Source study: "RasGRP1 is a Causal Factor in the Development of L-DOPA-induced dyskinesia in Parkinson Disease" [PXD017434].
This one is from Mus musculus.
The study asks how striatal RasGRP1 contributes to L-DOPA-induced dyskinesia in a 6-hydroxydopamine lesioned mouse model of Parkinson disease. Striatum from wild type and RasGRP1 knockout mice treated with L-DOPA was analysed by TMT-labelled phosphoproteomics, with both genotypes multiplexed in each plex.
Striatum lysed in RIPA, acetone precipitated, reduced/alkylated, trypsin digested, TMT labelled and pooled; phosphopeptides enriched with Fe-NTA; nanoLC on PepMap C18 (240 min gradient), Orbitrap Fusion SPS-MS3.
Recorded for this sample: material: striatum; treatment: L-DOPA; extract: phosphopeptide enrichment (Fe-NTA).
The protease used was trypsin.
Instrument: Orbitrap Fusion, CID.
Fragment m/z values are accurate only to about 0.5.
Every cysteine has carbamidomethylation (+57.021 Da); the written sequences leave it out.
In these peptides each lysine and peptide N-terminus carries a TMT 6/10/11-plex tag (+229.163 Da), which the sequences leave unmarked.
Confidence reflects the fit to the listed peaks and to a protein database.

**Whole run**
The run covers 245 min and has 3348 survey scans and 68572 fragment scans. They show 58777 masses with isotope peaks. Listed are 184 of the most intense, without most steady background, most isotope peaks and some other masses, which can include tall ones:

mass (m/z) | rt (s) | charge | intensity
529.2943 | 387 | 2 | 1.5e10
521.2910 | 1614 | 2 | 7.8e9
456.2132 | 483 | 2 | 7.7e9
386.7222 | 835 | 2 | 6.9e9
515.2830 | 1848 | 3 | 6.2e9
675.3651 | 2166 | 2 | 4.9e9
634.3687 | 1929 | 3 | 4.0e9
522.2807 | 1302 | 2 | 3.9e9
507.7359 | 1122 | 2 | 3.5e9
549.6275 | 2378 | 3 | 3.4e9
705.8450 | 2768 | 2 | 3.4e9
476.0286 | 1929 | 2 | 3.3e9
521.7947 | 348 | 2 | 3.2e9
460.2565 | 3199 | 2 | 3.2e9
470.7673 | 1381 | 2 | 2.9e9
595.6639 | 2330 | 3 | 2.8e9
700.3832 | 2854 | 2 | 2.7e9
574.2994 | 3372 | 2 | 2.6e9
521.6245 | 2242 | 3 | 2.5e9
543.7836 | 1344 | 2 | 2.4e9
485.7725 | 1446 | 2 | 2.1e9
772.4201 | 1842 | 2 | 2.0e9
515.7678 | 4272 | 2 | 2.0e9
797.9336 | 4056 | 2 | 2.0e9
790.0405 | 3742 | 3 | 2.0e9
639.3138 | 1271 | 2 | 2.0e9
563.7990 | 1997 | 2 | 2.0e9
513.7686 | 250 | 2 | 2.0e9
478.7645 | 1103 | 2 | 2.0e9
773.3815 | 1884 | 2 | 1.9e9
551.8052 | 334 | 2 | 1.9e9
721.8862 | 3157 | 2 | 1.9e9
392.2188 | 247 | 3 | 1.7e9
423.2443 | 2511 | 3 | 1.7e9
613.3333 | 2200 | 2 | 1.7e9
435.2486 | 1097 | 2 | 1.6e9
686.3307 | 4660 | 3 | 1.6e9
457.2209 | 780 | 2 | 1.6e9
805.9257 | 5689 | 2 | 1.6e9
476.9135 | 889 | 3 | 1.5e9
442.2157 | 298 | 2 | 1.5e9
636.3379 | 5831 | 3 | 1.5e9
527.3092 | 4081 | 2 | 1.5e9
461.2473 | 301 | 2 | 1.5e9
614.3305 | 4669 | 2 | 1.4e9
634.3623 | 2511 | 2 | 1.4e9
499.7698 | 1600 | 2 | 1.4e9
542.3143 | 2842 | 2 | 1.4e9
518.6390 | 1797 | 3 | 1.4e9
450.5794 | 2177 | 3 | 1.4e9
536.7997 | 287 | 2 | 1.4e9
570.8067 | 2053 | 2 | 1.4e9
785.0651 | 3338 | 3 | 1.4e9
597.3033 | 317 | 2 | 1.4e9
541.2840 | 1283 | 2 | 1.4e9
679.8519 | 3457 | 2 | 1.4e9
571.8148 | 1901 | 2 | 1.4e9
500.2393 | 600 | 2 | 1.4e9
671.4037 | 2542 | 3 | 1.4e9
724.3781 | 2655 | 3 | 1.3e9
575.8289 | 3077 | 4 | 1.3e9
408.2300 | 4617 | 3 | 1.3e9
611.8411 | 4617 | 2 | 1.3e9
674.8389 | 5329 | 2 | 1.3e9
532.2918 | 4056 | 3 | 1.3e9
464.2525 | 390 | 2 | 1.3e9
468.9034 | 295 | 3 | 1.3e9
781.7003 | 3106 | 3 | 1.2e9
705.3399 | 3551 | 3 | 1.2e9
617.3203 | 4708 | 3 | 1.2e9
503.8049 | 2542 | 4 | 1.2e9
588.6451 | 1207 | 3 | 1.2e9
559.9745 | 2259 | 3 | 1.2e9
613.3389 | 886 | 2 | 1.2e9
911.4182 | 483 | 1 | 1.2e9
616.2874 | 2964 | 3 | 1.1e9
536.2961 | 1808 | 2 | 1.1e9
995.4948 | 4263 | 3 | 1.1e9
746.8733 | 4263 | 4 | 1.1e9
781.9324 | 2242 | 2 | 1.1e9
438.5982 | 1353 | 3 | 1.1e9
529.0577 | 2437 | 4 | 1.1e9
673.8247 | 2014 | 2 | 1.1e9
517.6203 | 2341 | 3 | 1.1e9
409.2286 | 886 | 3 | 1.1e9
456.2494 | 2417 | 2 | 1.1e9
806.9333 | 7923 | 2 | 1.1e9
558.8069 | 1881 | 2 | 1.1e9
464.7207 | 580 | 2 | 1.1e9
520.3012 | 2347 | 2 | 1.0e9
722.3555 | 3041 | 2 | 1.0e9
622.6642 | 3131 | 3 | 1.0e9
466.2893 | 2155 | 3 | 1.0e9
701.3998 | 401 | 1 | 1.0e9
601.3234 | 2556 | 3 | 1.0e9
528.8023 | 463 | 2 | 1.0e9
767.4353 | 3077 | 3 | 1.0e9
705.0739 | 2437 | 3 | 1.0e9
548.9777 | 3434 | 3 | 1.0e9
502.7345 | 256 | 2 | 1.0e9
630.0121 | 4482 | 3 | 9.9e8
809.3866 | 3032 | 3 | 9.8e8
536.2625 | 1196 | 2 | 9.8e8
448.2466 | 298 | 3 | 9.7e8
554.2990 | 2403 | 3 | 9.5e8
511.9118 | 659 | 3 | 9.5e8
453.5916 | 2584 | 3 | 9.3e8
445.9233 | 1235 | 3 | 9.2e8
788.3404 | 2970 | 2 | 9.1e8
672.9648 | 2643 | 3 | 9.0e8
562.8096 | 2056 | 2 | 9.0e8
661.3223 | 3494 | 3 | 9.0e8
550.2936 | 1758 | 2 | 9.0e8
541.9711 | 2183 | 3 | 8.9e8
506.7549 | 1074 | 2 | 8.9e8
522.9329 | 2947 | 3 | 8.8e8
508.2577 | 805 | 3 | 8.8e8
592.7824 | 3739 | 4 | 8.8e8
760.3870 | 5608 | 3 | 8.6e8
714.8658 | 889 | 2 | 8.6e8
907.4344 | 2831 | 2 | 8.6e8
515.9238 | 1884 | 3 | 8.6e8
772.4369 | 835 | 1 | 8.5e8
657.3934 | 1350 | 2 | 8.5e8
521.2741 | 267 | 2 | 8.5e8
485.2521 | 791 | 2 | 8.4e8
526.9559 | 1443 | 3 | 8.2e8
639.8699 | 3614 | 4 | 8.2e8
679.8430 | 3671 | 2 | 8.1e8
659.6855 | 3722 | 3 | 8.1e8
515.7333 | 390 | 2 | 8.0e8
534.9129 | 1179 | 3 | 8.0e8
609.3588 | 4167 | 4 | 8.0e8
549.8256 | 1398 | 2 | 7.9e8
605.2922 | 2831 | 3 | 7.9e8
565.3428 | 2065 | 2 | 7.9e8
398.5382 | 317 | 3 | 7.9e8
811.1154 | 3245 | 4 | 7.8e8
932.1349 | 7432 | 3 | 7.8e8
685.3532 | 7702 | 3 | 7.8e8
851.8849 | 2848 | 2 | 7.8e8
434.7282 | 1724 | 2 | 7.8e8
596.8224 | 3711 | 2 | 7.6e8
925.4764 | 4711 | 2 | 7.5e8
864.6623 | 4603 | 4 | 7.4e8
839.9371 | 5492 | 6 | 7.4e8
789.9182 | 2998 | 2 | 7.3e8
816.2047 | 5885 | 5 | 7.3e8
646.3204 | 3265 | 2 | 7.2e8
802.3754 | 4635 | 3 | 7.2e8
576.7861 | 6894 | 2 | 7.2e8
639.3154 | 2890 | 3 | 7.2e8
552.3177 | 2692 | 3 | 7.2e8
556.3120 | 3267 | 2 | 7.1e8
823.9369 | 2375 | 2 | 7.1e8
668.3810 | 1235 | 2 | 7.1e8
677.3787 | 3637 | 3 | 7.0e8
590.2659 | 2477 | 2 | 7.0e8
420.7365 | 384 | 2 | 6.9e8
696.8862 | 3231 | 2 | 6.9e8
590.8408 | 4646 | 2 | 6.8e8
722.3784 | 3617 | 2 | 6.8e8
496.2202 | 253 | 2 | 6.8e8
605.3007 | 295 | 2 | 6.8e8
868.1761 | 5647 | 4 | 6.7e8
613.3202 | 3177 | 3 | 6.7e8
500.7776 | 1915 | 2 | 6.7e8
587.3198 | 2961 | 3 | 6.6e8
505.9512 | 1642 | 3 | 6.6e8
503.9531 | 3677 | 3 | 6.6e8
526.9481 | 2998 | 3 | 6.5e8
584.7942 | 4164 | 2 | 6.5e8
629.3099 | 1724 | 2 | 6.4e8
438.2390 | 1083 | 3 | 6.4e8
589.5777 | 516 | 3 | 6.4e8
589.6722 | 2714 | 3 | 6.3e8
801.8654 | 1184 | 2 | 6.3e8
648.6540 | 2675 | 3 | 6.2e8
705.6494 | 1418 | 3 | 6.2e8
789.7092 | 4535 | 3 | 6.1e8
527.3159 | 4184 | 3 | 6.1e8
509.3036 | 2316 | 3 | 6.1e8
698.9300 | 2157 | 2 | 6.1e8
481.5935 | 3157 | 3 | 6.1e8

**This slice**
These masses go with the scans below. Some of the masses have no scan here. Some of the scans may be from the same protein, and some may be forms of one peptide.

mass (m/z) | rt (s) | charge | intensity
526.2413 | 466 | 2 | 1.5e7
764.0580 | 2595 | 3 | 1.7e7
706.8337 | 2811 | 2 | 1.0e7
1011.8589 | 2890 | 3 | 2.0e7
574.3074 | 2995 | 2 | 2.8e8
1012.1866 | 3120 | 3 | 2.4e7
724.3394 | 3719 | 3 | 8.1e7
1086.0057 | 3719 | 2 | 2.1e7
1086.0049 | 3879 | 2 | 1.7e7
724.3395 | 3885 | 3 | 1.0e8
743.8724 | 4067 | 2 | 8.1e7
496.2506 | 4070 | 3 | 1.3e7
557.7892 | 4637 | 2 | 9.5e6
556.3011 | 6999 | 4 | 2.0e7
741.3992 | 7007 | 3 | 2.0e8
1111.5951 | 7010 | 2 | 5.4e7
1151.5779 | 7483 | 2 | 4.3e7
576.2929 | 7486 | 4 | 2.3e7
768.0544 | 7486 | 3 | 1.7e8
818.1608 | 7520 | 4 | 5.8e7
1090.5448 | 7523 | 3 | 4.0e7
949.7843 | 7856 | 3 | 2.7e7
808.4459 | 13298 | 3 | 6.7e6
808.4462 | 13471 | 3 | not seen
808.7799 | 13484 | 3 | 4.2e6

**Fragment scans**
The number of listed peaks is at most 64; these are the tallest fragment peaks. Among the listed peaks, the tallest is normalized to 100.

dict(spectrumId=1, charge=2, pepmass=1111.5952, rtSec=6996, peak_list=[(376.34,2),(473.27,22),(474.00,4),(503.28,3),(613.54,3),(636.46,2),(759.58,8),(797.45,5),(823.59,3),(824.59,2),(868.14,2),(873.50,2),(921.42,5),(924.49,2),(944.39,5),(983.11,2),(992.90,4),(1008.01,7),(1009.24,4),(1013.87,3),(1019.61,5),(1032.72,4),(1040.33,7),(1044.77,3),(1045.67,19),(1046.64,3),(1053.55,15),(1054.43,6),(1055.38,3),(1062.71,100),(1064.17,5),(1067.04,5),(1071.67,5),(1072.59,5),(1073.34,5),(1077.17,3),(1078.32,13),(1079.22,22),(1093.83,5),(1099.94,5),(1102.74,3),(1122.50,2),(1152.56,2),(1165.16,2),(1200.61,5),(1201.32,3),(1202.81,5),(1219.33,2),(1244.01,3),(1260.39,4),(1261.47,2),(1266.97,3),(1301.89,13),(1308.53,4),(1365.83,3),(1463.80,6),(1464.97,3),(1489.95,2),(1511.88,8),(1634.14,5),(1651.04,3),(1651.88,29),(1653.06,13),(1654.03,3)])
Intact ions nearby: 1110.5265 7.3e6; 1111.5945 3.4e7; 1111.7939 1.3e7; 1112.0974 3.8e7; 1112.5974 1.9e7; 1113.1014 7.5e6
Proposed peptide: SETLVNAQQTPLGT(ph)PK
Reliability: 99%
Also possible: none
Explained peaks:
y1: 376.34
y2: 473.27
y4-H3PO4: 613.54
y3-H2O: 636.46
b5: 759.58
y6-H3PO4: 823.59
b6: 873.50
y6: 921.42
y7-H3PO4: 924.49
prec-H3PO4++: 1062.71
b8: 1072.59
prec-H2O++: 1102.74
b9: 1200.61
b10: 1301.89
y11-H3PO4: 1365.83
y11: 1463.80
b12: 1511.88
b14-H3PO4: 1651.88
b14-H3PO4 isotope: 1653.06

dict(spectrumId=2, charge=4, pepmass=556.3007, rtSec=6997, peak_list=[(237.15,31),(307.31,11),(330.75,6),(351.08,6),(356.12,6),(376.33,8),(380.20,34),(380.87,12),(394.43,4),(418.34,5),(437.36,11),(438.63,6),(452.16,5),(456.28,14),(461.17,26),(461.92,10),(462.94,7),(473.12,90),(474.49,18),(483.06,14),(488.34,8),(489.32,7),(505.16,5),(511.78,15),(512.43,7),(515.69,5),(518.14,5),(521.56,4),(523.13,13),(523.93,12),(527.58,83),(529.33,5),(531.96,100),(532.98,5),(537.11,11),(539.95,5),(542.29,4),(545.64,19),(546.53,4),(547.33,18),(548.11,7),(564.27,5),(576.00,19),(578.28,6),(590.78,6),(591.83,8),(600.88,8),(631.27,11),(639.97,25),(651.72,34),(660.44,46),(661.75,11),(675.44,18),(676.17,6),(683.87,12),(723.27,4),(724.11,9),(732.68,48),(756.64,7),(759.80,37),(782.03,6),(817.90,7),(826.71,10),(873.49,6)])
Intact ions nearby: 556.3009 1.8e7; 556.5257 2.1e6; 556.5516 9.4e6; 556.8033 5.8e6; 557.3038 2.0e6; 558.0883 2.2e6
The same neutral mass as scan 1, in a different charge state and at about the same time. The peaks in common include scan 1's b6, y1 and y2.
Proposed peptide: SETLVNAQQTPLGT(ph)PK
Reliability: 98%
Also possible: none
Explained peaks:
y2++: 237.15
y4-H3PO4++: 307.31
y1: 376.33
a2: 418.34
y2-NH3: 456.28
y2: 473.12
y7++: 511.78
b3-H2O: 529.33
prec-H3PO4++++: 531.96
b8++: 537.11
b3: 547.33
y8++: 576.00
b9++: 600.88
y9++: 639.97
b10++: 651.72
b4: 660.44
y10++: 675.44
y11++: 732.68
b12++: 756.64
y12++: 782.03
b14-H3PO4++: 826.71
b6: 873.49

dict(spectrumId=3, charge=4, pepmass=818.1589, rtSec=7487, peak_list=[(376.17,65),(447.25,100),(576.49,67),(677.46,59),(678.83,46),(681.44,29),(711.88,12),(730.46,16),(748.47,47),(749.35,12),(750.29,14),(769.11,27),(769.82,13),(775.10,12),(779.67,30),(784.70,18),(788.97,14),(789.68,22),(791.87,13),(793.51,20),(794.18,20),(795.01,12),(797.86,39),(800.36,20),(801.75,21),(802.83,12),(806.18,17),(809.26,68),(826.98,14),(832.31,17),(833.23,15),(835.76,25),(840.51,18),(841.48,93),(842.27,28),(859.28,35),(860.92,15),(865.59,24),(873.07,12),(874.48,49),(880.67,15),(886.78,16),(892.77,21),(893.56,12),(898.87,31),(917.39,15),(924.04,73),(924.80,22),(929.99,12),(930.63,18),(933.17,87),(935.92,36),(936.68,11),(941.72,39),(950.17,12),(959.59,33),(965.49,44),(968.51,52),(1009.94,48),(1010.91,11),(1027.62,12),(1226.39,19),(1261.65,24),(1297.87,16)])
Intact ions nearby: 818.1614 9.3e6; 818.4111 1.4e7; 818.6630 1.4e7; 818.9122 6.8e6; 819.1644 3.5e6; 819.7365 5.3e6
Proposed peptide: TVPAT(ph)PPRTGS(ph)PLTVATGNDQAATEAK
Reliability: 70%
Also possible: TVPAT(ph)PPRT(ph)GSPLTVATGNDQAATEAK, probability 5%; TVPATPPRT(ph)GS(ph)PLTVATGNDQAATEAK, probability 5%
Explained peaks (top candidate):
y1: 376.17
y2: 447.25
y3: 576.49
y4: 677.46
b11-H3PO4++: 678.83
b5-H3PO4: 681.44
y5-H2O: 730.46
y5: 748.47
y5 isotope: 749.35
b5: 779.67
y7-NH3: 930.63
b15++: 933.17
b16++: 968.51
b21++: 1226.39
b22++: 1261.65

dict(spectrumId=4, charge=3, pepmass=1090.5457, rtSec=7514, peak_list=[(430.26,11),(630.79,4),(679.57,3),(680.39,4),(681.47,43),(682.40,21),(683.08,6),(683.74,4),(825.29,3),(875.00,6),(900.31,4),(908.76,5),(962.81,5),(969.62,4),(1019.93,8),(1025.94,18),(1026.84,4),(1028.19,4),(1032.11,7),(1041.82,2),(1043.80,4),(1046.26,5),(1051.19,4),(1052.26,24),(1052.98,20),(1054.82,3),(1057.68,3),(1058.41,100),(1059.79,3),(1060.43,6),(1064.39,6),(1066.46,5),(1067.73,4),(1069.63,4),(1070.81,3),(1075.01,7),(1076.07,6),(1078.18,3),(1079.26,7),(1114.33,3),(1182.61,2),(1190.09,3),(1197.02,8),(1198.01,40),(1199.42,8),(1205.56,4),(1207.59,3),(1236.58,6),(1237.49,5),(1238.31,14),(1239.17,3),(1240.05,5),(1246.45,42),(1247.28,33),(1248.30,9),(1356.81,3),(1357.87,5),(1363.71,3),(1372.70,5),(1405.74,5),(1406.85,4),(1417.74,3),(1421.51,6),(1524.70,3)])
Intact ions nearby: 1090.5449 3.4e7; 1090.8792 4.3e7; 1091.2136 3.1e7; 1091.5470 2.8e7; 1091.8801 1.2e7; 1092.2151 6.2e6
Proposed peptide: TVPAT(ph)PPRTGS(ph)PLTVATGNDQAATEAK
Reliability: 25%
Also possible: TVPATPPRTGS(ph)PLTVATGNDQAAT(ph)EAK, probability 20%; TVPATPPRTGS(ph)PLTVAT(ph)GNDQAATEAK, probability 5%; TVPAT(ph)PPRTGSPLTVATGNDQAAT(ph)EAK, probability 5%
Explained peaks (top candidate):
b2: 430.26
b5-H3PO4: 681.47
b5-H3PO4 isotope: 682.40
y16++: 908.76
y21++: 1198.01
y22++: 1246.45
b11-H3PO4: 1356.81
y12: 1405.74
y12 isotope: 1406.85

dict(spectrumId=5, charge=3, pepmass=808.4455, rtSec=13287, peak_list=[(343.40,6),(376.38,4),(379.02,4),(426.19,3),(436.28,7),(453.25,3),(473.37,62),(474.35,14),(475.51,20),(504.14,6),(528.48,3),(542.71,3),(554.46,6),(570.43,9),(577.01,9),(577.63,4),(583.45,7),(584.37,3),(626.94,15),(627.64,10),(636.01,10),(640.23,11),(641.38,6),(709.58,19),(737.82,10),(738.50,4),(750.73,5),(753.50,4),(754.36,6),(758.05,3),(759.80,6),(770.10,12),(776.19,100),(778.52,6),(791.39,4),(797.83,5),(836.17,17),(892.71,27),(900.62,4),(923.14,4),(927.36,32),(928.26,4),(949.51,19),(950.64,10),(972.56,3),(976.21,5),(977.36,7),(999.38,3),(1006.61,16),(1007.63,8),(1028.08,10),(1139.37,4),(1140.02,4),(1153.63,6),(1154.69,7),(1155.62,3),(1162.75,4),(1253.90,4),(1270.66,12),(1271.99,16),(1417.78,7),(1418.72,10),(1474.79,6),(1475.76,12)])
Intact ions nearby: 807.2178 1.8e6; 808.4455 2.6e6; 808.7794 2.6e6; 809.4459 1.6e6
Proposed peptide: LPSISDLDSIFGPVLS(ph)PK
Reliability: 99%
Also possible: none
Explained peaks:
b1: 343.40
y1: 376.38
y6-H3PO4++: 426.19
y2: 473.37
y2 isotope: 474.35
y6++: 475.51
y8-H3PO4++: 528.48
b9-H2O++: 570.43
b10-H2O++: 626.94
b10++: 636.01
y3: 640.23
y3 isotope: 641.38
b11++: 709.58
b12++: 737.82
y4: 753.50
y5-H3PO4: 754.36
prec-H3PO4+++: 776.19
y12++: 791.39
b14++: 836.17
b15++ or y14++: 892.71
b16-H3PO4++: 927.36
y6: 949.51
y6 isotope: 950.64
y7: 1006.61
y7 isotope: 1007.63
y8: 1153.63
b10: 1270.66
b11: 1417.78
b12: 1474.79

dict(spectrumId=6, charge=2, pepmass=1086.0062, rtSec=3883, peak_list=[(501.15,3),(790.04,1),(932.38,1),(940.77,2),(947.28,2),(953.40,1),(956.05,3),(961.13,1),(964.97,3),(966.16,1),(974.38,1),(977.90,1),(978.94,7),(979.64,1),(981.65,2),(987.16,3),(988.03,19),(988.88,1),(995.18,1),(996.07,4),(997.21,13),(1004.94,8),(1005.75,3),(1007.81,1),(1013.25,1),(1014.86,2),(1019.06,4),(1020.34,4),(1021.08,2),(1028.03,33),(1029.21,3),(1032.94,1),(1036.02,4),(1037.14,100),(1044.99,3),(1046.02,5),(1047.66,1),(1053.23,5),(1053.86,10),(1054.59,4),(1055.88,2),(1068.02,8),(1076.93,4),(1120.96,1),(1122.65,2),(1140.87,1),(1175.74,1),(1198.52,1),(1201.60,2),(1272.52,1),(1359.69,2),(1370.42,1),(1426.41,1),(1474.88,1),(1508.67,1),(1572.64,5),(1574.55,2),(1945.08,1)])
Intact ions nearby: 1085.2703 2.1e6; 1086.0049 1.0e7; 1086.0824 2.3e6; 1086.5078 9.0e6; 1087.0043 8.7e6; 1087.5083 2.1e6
Proposed peptide: TST(ph)PVRS(ph)PGGSTM(ox)MK
Reliability: 45%
Also possible: T(ph)STPVRS(ph)PGGSTM(ox)MK, probability 15%; TS(ph)TPVRS(ph)PGGSTM(ox)MK, probability 15%; T(ph)STPVRS(ph)PGGSTMM(ox)K, probability 10%
Explained peaks (top candidate):
b3-H3PO4: 501.15
b7-H3PO4: 1020.34
prec-H3PO4++: 1037.14
y8: 1053.23
prec-H2O++: 1076.93
y12: 1572.64

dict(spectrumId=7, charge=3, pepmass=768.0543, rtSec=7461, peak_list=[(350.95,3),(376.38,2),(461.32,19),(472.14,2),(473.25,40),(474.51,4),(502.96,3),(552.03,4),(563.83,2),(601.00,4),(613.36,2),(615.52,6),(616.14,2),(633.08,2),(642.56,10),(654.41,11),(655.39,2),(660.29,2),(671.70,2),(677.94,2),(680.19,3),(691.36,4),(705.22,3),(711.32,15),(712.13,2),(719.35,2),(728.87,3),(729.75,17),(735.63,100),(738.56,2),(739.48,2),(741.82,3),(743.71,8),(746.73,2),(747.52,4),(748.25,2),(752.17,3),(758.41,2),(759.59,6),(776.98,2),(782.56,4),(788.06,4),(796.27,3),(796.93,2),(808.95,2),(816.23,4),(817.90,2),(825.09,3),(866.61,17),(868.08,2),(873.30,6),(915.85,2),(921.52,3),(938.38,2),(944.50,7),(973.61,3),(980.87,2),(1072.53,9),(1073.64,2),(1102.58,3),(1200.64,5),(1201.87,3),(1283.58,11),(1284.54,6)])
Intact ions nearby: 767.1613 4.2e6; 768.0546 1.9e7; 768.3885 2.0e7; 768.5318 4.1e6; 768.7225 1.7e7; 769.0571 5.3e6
Relative to scan 1, the neutral mass is about 79.97 Da heavier. Recurring here: scan 1's b8, b9, y1, y2 and y6.
Proposed peptide: SETLVNAQQT(ph)PLGT(ph)PK
Reliability: 99%
Also possible: none
Explained peaks:
y1: 376.38
y6++: 461.32
y2: 473.25
y4-H3PO4: 613.36
b10-H3PO4++: 642.56
y3: 654.41
y3 isotope: 655.39
y4: 711.32
y4 isotope: 712.13
prec-H3PO4+++: 735.63
b12-H3PO4++: 747.52
b14-H3PO4++: 866.61
y6: 921.52
b8: 1072.53
b8 isotope: 1073.64
y7: 1102.58
b9: 1200.64
b10-H3PO4: 1283.58
b10-H3PO4 isotope: 1284.54

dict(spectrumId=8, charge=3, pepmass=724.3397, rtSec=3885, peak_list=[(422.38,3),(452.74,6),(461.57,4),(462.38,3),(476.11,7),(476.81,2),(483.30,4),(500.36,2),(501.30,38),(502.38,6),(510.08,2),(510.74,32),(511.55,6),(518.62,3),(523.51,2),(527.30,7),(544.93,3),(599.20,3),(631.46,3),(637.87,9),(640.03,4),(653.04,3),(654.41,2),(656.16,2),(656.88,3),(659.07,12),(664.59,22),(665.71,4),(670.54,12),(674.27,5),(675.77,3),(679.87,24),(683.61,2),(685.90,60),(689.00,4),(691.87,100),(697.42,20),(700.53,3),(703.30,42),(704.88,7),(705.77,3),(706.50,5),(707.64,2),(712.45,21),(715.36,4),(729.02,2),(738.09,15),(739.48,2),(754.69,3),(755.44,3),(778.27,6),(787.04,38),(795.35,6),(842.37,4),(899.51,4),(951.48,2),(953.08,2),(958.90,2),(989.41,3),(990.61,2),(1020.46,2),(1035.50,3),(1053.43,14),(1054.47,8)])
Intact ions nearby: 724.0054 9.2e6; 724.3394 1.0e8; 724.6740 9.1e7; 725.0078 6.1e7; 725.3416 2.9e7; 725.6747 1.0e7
Proposed peptide: TST(ph)PVRS(ph)PGGSTMM(ox)K
Reliability: 45%
Also possible: TS(ph)TPVRS(ph)PGGSTMM(ox)K, probability 25%; T(ph)STPVRS(ph)PGGSTMM(ox)K, probability 15%; TS(ph)TPVRS(ph)PGGSTM(ox)MK, probability 10%
Explained peaks (top candidate):
b3-H3PO4: 501.30
b3-H3PO4 isotope: 502.38
b7-H3PO4++: 510.74
y8++: 527.30
y3: 654.41
y10-H2O++: 679.87
prec-H3PO4+++: 691.87
b5-H3PO4: 697.42
y12-H3PO4++ or y11++: 738.09
y4: 755.44
y12++: 787.04
b5: 795.35
y5: 842.37
y6: 899.51
b6: 951.48
b7-H3PO4: 1020.46
y8: 1053.43
y8 isotope: 1054.47

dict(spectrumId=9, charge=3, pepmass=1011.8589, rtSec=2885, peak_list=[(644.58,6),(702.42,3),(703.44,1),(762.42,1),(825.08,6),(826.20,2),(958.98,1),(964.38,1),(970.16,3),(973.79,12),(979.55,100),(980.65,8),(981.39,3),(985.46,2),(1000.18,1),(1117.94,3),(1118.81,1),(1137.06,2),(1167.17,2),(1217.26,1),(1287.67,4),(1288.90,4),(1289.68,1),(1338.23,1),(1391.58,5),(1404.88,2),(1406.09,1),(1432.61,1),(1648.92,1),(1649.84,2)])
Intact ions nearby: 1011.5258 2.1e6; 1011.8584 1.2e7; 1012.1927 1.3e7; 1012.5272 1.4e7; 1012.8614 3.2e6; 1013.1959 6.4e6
Proposed peptide: ENSAAPSPGRPQSAS(ph)PAKEEQK
Reliability: 40%
Also possible: ENSAAPS(ph)PGRPQSASPAKEEQK, probability 15%; ENSAAPSPGRPQS(ph)ASPAKEEQK, probability 5%
Explained peaks (top candidate):
y7++: 644.58
b5: 702.42
b5 isotope: 703.44
b15-H3PO4++: 825.08
prec-H3PO4+++: 979.55
y7: 1287.67
b15-H3PO4: 1648.92

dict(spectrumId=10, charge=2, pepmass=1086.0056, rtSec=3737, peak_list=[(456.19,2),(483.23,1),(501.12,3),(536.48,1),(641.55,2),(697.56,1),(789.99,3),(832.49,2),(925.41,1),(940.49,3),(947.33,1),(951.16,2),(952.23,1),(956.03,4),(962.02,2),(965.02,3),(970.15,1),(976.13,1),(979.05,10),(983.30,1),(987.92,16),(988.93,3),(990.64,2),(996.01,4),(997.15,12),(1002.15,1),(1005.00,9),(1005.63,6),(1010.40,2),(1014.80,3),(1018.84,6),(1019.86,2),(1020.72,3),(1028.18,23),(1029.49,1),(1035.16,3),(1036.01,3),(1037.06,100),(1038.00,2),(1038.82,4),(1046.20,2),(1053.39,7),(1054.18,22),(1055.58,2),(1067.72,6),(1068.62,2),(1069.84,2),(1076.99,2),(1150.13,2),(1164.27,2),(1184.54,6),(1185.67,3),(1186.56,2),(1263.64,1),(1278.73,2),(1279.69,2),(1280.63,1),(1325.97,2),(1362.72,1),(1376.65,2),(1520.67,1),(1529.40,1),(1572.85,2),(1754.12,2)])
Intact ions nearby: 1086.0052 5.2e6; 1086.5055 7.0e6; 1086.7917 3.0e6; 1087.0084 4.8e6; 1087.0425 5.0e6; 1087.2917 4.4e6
Proposed peptide: TST(ph)PVRS(ph)PGGSTM(ox)MK
Reliability: 30%
Also possible: TST(ph)PVRS(ph)PGGSTMM(ox)K, probability 20%; TST(ph)PVRSPGGS(ph)TM(ox)MK, probability 10%; TS(ph)TPVRS(ph)PGGSTM(ox)MK, probability 10%
Explained peaks (top candidate):
b3-H3PO4: 501.12
b7-H3PO4: 1020.72
prec-H3PO4++: 1037.06
y8: 1053.39
prec-H2O++: 1076.99
y10-H3PO4: 1278.73
y10-H3PO4 isotope: 1279.69

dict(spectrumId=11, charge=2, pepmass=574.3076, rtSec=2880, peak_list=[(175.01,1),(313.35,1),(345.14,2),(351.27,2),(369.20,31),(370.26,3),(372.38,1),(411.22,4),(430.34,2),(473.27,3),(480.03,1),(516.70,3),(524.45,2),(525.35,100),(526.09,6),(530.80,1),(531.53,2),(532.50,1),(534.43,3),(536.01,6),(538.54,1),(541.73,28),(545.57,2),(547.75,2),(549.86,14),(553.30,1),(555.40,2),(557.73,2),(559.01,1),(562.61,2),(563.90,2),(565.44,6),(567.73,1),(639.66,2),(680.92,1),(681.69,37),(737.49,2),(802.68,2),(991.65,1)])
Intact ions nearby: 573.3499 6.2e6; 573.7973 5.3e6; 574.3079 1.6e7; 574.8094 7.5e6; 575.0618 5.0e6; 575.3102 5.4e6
Proposed peptide: TVPAT(ph)PPR
Reliability: 50%
Also possible: T(ph)VPATPPR, probability 30%
Explained peaks (top candidate):
y3: 369.20
y3 isotope: 370.26
prec-H3PO4++: 525.35
y4: 549.86
prec-H2O++: 565.44
b5-H3PO4: 681.69

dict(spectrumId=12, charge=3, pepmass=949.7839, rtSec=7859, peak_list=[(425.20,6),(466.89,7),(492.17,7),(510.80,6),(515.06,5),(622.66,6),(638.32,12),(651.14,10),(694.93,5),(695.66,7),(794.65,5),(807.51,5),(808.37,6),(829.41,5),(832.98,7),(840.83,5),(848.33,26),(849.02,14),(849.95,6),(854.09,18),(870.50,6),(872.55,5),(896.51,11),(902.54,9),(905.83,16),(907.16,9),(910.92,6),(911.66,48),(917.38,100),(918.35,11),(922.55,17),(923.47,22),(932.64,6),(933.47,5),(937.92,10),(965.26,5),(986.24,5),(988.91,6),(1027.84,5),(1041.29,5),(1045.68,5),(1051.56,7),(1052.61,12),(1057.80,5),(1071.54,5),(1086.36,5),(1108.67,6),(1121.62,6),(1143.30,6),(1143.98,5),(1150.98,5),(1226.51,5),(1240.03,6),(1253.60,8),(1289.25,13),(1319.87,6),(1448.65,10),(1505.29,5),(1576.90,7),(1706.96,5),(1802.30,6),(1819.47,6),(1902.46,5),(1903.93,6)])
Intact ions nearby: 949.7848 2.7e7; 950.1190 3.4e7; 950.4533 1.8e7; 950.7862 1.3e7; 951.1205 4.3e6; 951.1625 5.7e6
Proposed peptide: unidentified

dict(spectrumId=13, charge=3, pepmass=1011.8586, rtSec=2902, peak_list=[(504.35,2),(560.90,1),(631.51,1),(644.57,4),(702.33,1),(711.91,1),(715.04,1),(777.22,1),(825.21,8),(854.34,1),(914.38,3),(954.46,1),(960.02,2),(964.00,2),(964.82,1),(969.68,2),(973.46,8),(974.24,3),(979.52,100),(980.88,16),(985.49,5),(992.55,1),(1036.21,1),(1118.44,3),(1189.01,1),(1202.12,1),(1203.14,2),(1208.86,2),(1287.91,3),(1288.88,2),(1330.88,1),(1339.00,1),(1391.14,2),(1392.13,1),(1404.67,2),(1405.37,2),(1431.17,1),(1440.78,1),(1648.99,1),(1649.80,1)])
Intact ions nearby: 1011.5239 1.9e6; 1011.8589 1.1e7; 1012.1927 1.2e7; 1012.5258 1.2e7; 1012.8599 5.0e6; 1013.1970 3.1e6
Proposed peptide: ENSAAPSPGRPQSAS(ph)PAKEEQK
Reliability: 55%
Also possible: ENSAAPS(ph)PGRPQSASPAKEEQK, probability 25%; ENSAAPSPGRPQS(ph)ASPAKEEQK, probability 10%
Explained peaks (top candidate):
y7++: 644.57
b15-H3PO4++: 825.21
prec-H3PO4+++: 979.52
y16++: 1118.44
y7: 1287.91
y7 isotope: 1288.88
b12-NH3: 1404.67

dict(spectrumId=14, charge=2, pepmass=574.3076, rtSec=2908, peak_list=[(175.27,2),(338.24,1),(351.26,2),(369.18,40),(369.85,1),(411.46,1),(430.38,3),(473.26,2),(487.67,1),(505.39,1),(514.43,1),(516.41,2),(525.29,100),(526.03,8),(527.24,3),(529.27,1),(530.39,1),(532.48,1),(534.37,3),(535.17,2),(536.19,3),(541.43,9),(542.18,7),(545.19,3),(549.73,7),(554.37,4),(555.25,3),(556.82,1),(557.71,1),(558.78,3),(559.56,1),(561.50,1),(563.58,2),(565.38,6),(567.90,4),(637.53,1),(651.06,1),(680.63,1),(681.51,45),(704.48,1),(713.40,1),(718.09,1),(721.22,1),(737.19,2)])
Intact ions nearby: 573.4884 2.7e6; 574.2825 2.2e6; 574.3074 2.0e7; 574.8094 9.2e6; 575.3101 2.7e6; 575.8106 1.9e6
Proposed peptide: TVPAT(ph)PPR
Reliability: 70%
Also possible: none
Explained peaks:
y3: 369.18
b2: 430.38
prec-H3PO4++: 525.29
prec-H2O++: 565.38
b5-H3PO4: 681.51

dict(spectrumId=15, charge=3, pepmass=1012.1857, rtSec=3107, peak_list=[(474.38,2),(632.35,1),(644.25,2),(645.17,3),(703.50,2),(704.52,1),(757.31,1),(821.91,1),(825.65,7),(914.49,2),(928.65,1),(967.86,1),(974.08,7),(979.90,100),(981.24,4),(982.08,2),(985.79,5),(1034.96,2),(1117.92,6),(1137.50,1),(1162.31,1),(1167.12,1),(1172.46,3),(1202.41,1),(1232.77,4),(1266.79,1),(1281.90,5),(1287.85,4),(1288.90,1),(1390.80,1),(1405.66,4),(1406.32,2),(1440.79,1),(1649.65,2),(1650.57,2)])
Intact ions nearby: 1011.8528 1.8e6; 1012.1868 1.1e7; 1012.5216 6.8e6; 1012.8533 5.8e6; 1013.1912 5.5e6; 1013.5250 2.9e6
Proposed peptide: EN(deam)SAAPSPGRPQS(ph)ASPAKEEQK
Reliability: 65%
Also possible: none
Explained peaks:
b2: 474.38
b5: 703.50
b5 isotope: 704.52
prec-H3PO4+++: 979.90
y17-H3PO4++: 1117.92
y7: 1287.85
y7 isotope: 1288.90
b12-NH3: 1405.66

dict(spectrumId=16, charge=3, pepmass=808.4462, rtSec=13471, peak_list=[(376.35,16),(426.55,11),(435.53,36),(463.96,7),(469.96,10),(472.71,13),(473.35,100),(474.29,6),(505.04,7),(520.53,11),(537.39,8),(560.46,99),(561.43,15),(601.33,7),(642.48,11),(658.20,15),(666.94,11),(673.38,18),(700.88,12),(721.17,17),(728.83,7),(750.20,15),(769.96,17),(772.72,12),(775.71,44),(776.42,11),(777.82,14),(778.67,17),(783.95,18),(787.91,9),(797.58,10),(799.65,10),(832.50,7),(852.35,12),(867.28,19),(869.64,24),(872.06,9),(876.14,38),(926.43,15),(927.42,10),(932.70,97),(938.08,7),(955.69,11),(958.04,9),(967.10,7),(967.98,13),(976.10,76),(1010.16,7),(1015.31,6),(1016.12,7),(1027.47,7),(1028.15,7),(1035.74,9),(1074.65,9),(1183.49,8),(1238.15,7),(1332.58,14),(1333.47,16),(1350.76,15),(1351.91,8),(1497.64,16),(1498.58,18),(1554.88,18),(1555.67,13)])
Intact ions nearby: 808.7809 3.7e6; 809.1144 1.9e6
Proposed peptide: LPSIS(ph)DLDSIFGPVLSPK
Reliability: 40%
Also possible: LPS(ph)ISDLDSIFGPVLSPK, probability 30%; LPSISDLDS(ph)IFGPVLSPK, probability 25%
Explained peaks (top candidate):
y1: 376.35
y6++: 435.53
y7++: 463.96
y2: 473.35
y2 isotope: 474.29
y8++: 537.39
y3: 560.46
y3 isotope: 561.43
b10-H2O++: 666.94
y4: 673.38
b12-H3PO4++: 728.83
y5: 772.72
prec-H3PO4+++: 775.71
b12++ or b13-H3PO4++: 777.82
y6: 869.64
b14++: 876.14
b15++: 932.70
b16-H2O++: 967.10
b16++: 976.10
b7: 1035.74
b10: 1350.76
b10 isotope: 1351.91
b12: 1554.88

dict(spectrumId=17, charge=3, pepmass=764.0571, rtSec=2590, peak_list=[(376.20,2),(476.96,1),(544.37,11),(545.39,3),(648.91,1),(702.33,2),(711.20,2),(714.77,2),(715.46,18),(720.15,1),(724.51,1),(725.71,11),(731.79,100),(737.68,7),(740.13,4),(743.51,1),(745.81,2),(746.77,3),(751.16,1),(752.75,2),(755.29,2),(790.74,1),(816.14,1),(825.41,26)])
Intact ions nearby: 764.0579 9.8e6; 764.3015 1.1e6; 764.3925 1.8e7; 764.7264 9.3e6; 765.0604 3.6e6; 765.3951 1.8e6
Proposed peptide: ENSAAPSPGRPQSAS(ph)PAK
Reliability: 80%
Also possible: ENS(ph)AAPSPGRPQSASPAK, probability 5%
Explained peaks (top candidate):
y3: 544.37
y3 isotope: 545.39
prec-H3PO4+++: 731.79
b13++: 755.29
b15-H3PO4++: 825.41

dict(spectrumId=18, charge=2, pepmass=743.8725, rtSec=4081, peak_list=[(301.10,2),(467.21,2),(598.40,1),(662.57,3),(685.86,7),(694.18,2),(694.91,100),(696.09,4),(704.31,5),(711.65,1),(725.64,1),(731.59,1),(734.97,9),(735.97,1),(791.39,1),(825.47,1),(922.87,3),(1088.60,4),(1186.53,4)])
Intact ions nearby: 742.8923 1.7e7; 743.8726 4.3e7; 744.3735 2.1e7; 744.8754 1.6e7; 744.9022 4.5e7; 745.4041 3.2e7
Proposed peptide: APS(ph)MEGTAGK
Reliability: 90%
Also possible: none
Explained peaks:
b1: 301.10
b3-H3PO4: 467.21
b4-H3PO4: 598.40
y5: 662.57
prec-H3PO4++: 694.91
prec-H2O++: 734.97
b5: 825.47
y9-H3PO4: 1088.60
y9: 1186.53

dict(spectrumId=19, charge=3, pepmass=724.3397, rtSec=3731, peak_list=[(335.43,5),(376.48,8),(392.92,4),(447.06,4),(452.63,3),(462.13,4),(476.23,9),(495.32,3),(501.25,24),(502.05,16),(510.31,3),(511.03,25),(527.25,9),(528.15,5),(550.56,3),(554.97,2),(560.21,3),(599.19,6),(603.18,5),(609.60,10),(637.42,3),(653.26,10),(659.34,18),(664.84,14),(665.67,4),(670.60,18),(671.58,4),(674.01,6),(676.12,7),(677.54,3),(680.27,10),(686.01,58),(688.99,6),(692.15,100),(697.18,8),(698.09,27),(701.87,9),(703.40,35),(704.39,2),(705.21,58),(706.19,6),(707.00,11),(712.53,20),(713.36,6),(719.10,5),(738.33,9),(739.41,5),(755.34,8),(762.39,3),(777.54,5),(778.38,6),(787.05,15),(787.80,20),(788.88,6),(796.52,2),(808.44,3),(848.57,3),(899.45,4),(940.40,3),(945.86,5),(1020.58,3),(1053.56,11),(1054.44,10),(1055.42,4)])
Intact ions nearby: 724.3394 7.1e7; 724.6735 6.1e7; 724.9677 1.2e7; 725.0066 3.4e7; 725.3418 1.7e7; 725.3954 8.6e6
Proposed peptide: TST(ph)PVRS(ph)PGGSTMM(ox)K
Reliability: 30%
Also possible: TS(ph)TPVRS(ph)PGGSTM(ox)MK, probability 25%; TS(ph)TPVRS(ph)PGGSTMM(ox)K, probability 25%; T(ph)STPVRS(ph)PGGSTMM(ox)K, probability 15%
Explained peaks (top candidate):
b6++: 476.23
b3-H3PO4: 501.25
b7-H3PO4++: 511.03
y8++: 527.25
y10++: 688.99
prec-H3PO4+++: 692.15
y11++ or y4-NH3: 738.33
y4: 755.34
y12++: 787.05
y6: 899.45
b7-H3PO4: 1020.58
y8: 1053.56
y8 isotope: 1054.44

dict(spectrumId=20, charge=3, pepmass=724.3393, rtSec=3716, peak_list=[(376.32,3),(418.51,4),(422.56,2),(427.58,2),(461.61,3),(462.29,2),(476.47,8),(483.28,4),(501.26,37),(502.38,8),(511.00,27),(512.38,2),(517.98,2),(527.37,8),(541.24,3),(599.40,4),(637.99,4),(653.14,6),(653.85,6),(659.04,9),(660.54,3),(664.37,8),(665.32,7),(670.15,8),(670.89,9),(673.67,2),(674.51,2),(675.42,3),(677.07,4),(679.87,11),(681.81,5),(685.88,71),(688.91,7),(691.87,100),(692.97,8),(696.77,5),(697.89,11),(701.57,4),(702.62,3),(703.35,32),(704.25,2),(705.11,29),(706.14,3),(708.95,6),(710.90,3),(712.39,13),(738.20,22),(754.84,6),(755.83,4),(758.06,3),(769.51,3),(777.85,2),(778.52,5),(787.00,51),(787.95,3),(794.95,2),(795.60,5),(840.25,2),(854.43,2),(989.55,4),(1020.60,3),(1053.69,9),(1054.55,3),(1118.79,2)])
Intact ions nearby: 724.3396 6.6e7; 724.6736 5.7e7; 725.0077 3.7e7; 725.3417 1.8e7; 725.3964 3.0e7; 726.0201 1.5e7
Proposed peptide: TST(ph)PVRS(ph)PGGSTMM(ox)K
Reliability: 40%
Also possible: TST(ph)PVRS(ph)PGGSTM(ox)MK, probability 40%; TS(ph)TPVRS(ph)PGGSTMM(ox)K, probability 10%; T(ph)STPVRS(ph)PGGSTMM(ox)K, probability 5%
Explained peaks (top candidate):
y1: 376.32
b6++: 476.47
b3-H3PO4: 501.26
b3-H3PO4 isotope: 502.38
b7-H3PO4++: 511.00
y8++: 527.37
y10-H2O++: 679.87
y10++: 688.91
prec-H3PO4+++: 691.87
b11++: 708.95
y11++ or y12-H3PO4++: 738.20
y12++: 787.00
b7-H3PO4: 1020.60
y8: 1053.69
y8 isotope: 1054.55

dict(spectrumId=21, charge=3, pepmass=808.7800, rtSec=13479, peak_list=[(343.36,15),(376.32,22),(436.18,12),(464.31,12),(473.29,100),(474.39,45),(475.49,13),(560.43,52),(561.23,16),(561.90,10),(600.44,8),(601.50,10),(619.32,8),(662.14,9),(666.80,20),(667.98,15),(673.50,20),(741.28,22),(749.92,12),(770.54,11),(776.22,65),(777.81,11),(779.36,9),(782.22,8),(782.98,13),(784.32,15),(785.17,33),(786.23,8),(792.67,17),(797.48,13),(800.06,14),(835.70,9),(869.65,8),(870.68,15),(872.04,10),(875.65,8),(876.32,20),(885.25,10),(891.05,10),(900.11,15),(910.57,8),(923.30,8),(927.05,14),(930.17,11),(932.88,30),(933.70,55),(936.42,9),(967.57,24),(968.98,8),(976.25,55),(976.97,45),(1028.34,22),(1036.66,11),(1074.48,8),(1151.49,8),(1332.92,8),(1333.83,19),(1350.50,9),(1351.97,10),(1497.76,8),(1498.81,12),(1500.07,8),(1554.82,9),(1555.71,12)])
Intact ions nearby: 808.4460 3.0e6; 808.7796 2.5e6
Proposed peptide: LPSIS(ph)DLDSIFGPVLSPK via the M+1 peak
Reliability: 45%
Also possible: LPS(ph)ISDLDSIFGPVLSPK via the M+1 peak, probability 25%; LPSISDLDS(ph)IFGPVLSPK via the M+1 peak, probability 25%
Explained peaks (top candidate):
b1: 343.36
y1: 376.32
y2: 473.29
y3: 560.43
y3 isotope: 561.23
b9++: 619.32
y4: 673.50
prec-H3PO4+++: 776.22
b12++ or b13-H3PO4++: 777.81
y13-H2O++: 800.06
y6: 869.65
b14++: 876.32
y15-H3PO4++: 900.11
b16-H3PO4++: 927.05
b15++: 932.88
b16++: 976.25
b11: 1497.76
b12: 1554.82

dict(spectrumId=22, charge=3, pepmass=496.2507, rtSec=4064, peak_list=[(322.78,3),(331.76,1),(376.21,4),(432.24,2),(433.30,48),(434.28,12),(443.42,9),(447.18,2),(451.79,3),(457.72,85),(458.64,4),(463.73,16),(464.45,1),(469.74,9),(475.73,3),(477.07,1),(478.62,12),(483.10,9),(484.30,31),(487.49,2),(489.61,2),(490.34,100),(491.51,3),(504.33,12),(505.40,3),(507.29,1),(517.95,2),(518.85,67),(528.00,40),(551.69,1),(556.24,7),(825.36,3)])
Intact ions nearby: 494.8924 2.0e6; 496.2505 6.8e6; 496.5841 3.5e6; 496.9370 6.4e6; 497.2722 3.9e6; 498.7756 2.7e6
Proposed peptide: APS(ph)MEGTAGK
Reliability: 80%
Also possible: APSMEGT(ph)AGK, probability 10%
Explained peaks (top candidate):
y5-H2O++: 322.78
y1: 376.21
y2: 433.30
y2 isotope: 434.28
b7-H3PO4++: 443.42
prec-H3PO4+++: 463.73
b8-H3PO4++: 478.62
b7-H2O++: 483.10
prec-H2O+++: 490.34
y3: 504.33
y3 isotope: 505.40
b8-H2O++: 518.85
b8++: 528.00
b9++: 556.24
b5: 825.36

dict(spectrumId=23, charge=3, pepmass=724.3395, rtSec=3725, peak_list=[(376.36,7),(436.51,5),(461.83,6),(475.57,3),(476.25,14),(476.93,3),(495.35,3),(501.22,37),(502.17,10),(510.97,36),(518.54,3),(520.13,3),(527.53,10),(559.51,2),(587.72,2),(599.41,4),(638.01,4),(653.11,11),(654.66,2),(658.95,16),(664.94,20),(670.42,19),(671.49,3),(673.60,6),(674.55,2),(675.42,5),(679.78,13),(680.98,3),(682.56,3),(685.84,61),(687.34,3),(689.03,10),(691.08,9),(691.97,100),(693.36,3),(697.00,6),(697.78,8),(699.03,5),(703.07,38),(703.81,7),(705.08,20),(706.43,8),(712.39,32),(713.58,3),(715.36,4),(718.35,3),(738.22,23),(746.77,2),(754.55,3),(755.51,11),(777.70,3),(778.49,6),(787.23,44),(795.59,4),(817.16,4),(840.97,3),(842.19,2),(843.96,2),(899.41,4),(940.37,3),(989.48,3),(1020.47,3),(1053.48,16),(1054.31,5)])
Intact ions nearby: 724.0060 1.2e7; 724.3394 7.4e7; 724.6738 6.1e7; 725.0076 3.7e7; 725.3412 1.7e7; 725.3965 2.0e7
Proposed peptide: TST(ph)PVRS(ph)PGGSTM(ox)MK
Reliability: 35%
Also possible: TS(ph)TPVRS(ph)PGGSTM(ox)MK, probability 25%; TS(ph)TPVRS(ph)PGGSTMM(ox)K, probability 20%; T(ph)STPVRS(ph)PGGSTM(ox)MK, probability 15%
Explained peaks (top candidate):
y1: 376.36
b6++: 476.25
b3-H3PO4: 501.22
b3-H3PO4 isotope: 502.17
b7-H3PO4++: 510.97
y8++: 527.53
b8-H3PO4++: 559.51
y10-H2O++: 679.78
y10++: 689.03
prec-H3PO4+++: 691.97
y12-H3PO4++ or y11++: 738.22
y4: 755.51
y12++: 787.23
b5: 795.59
y6: 899.41
b7-H3PO4: 1020.47
y8: 1053.48
y8 isotope: 1054.31

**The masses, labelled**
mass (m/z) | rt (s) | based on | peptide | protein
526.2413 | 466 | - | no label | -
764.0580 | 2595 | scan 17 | ENSAAPSPGRPQSAS(ph)PAK (site uncertain) | Palm
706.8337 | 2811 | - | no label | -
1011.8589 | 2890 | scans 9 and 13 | ENSAAPSPGRPQSAS(ph)PAKEEQK (site uncertain) | Palm
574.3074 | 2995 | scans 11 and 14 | TVPAT(ph)PPR (uncertain) | Sgip1, if the peptide is right
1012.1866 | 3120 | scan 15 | EN(deam)SAAPSPGRPQS(ph)ASPAKEEQK (uncertain) | Palm, if the peptide is right
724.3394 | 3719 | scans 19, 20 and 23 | TST(ph)PVRS(ph)PGGSTMM(ox)K (site uncertain) | Palm
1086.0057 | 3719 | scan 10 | TST(ph)PVRS(ph)PGGSTM(ox)MK (only a guess) | Palm, if the peptide is right
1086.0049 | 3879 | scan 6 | TST(ph)PVRS(ph)PGGSTM(ox)MK (site uncertain) | Palm
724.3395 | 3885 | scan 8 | TST(ph)PVRS(ph)PGGSTMM(ox)K (site uncertain) | Palm
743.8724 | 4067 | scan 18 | APS(ph)MEGTAGK | Dlgap4
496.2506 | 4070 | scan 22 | APS(ph)MEGTAGK (site uncertain) | Dlgap4
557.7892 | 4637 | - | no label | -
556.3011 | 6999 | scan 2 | SETLVNAQQTPLGT(ph)PK | Palm
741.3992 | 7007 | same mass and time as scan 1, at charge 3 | SETLVNAQQTPLGT(ph)PK | Palm
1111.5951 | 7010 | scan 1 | SETLVNAQQTPLGT(ph)PK | Palm
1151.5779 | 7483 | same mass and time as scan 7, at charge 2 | SETLVNAQQT(ph)PLGT(ph)PK | Palm
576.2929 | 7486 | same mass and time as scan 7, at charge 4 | SETLVNAQQT(ph)PLGT(ph)PK | Palm
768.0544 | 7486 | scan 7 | SETLVNAQQT(ph)PLGT(ph)PK | Palm
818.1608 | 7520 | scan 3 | TVPAT(ph)PPRTGS(ph)PLTVATGNDQAATEAK (uncertain) | Sgip1, if the peptide is right
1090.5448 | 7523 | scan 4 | TVPAT(ph)PPRTGS(ph)PLTVATGNDQAATEAK (only a guess) | Sgip1, if the peptide is right
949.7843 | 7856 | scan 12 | no label | -
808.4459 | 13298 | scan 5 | LPSISDLDSIFGPVLS(ph)PK | Sgip1
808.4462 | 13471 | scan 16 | LPSIS(ph)DLDSIFGPVLSPK (site uncertain) | Sgip1
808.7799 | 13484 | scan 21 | LPSIS(ph)DLDSIFGPVLSPK via the M+1 peak (site uncertain) | Sgip1

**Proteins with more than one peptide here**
- Scans 1, 2, 6, 7, 8, 13, 17, 19, 20 and 23: 4 peptides of Paralemmin-1 (Palm, Q9Z0P4). These scans cover residues 110-147 and 151-165 of its 383 residues. Scans 9, 10 and 15 may belong here too.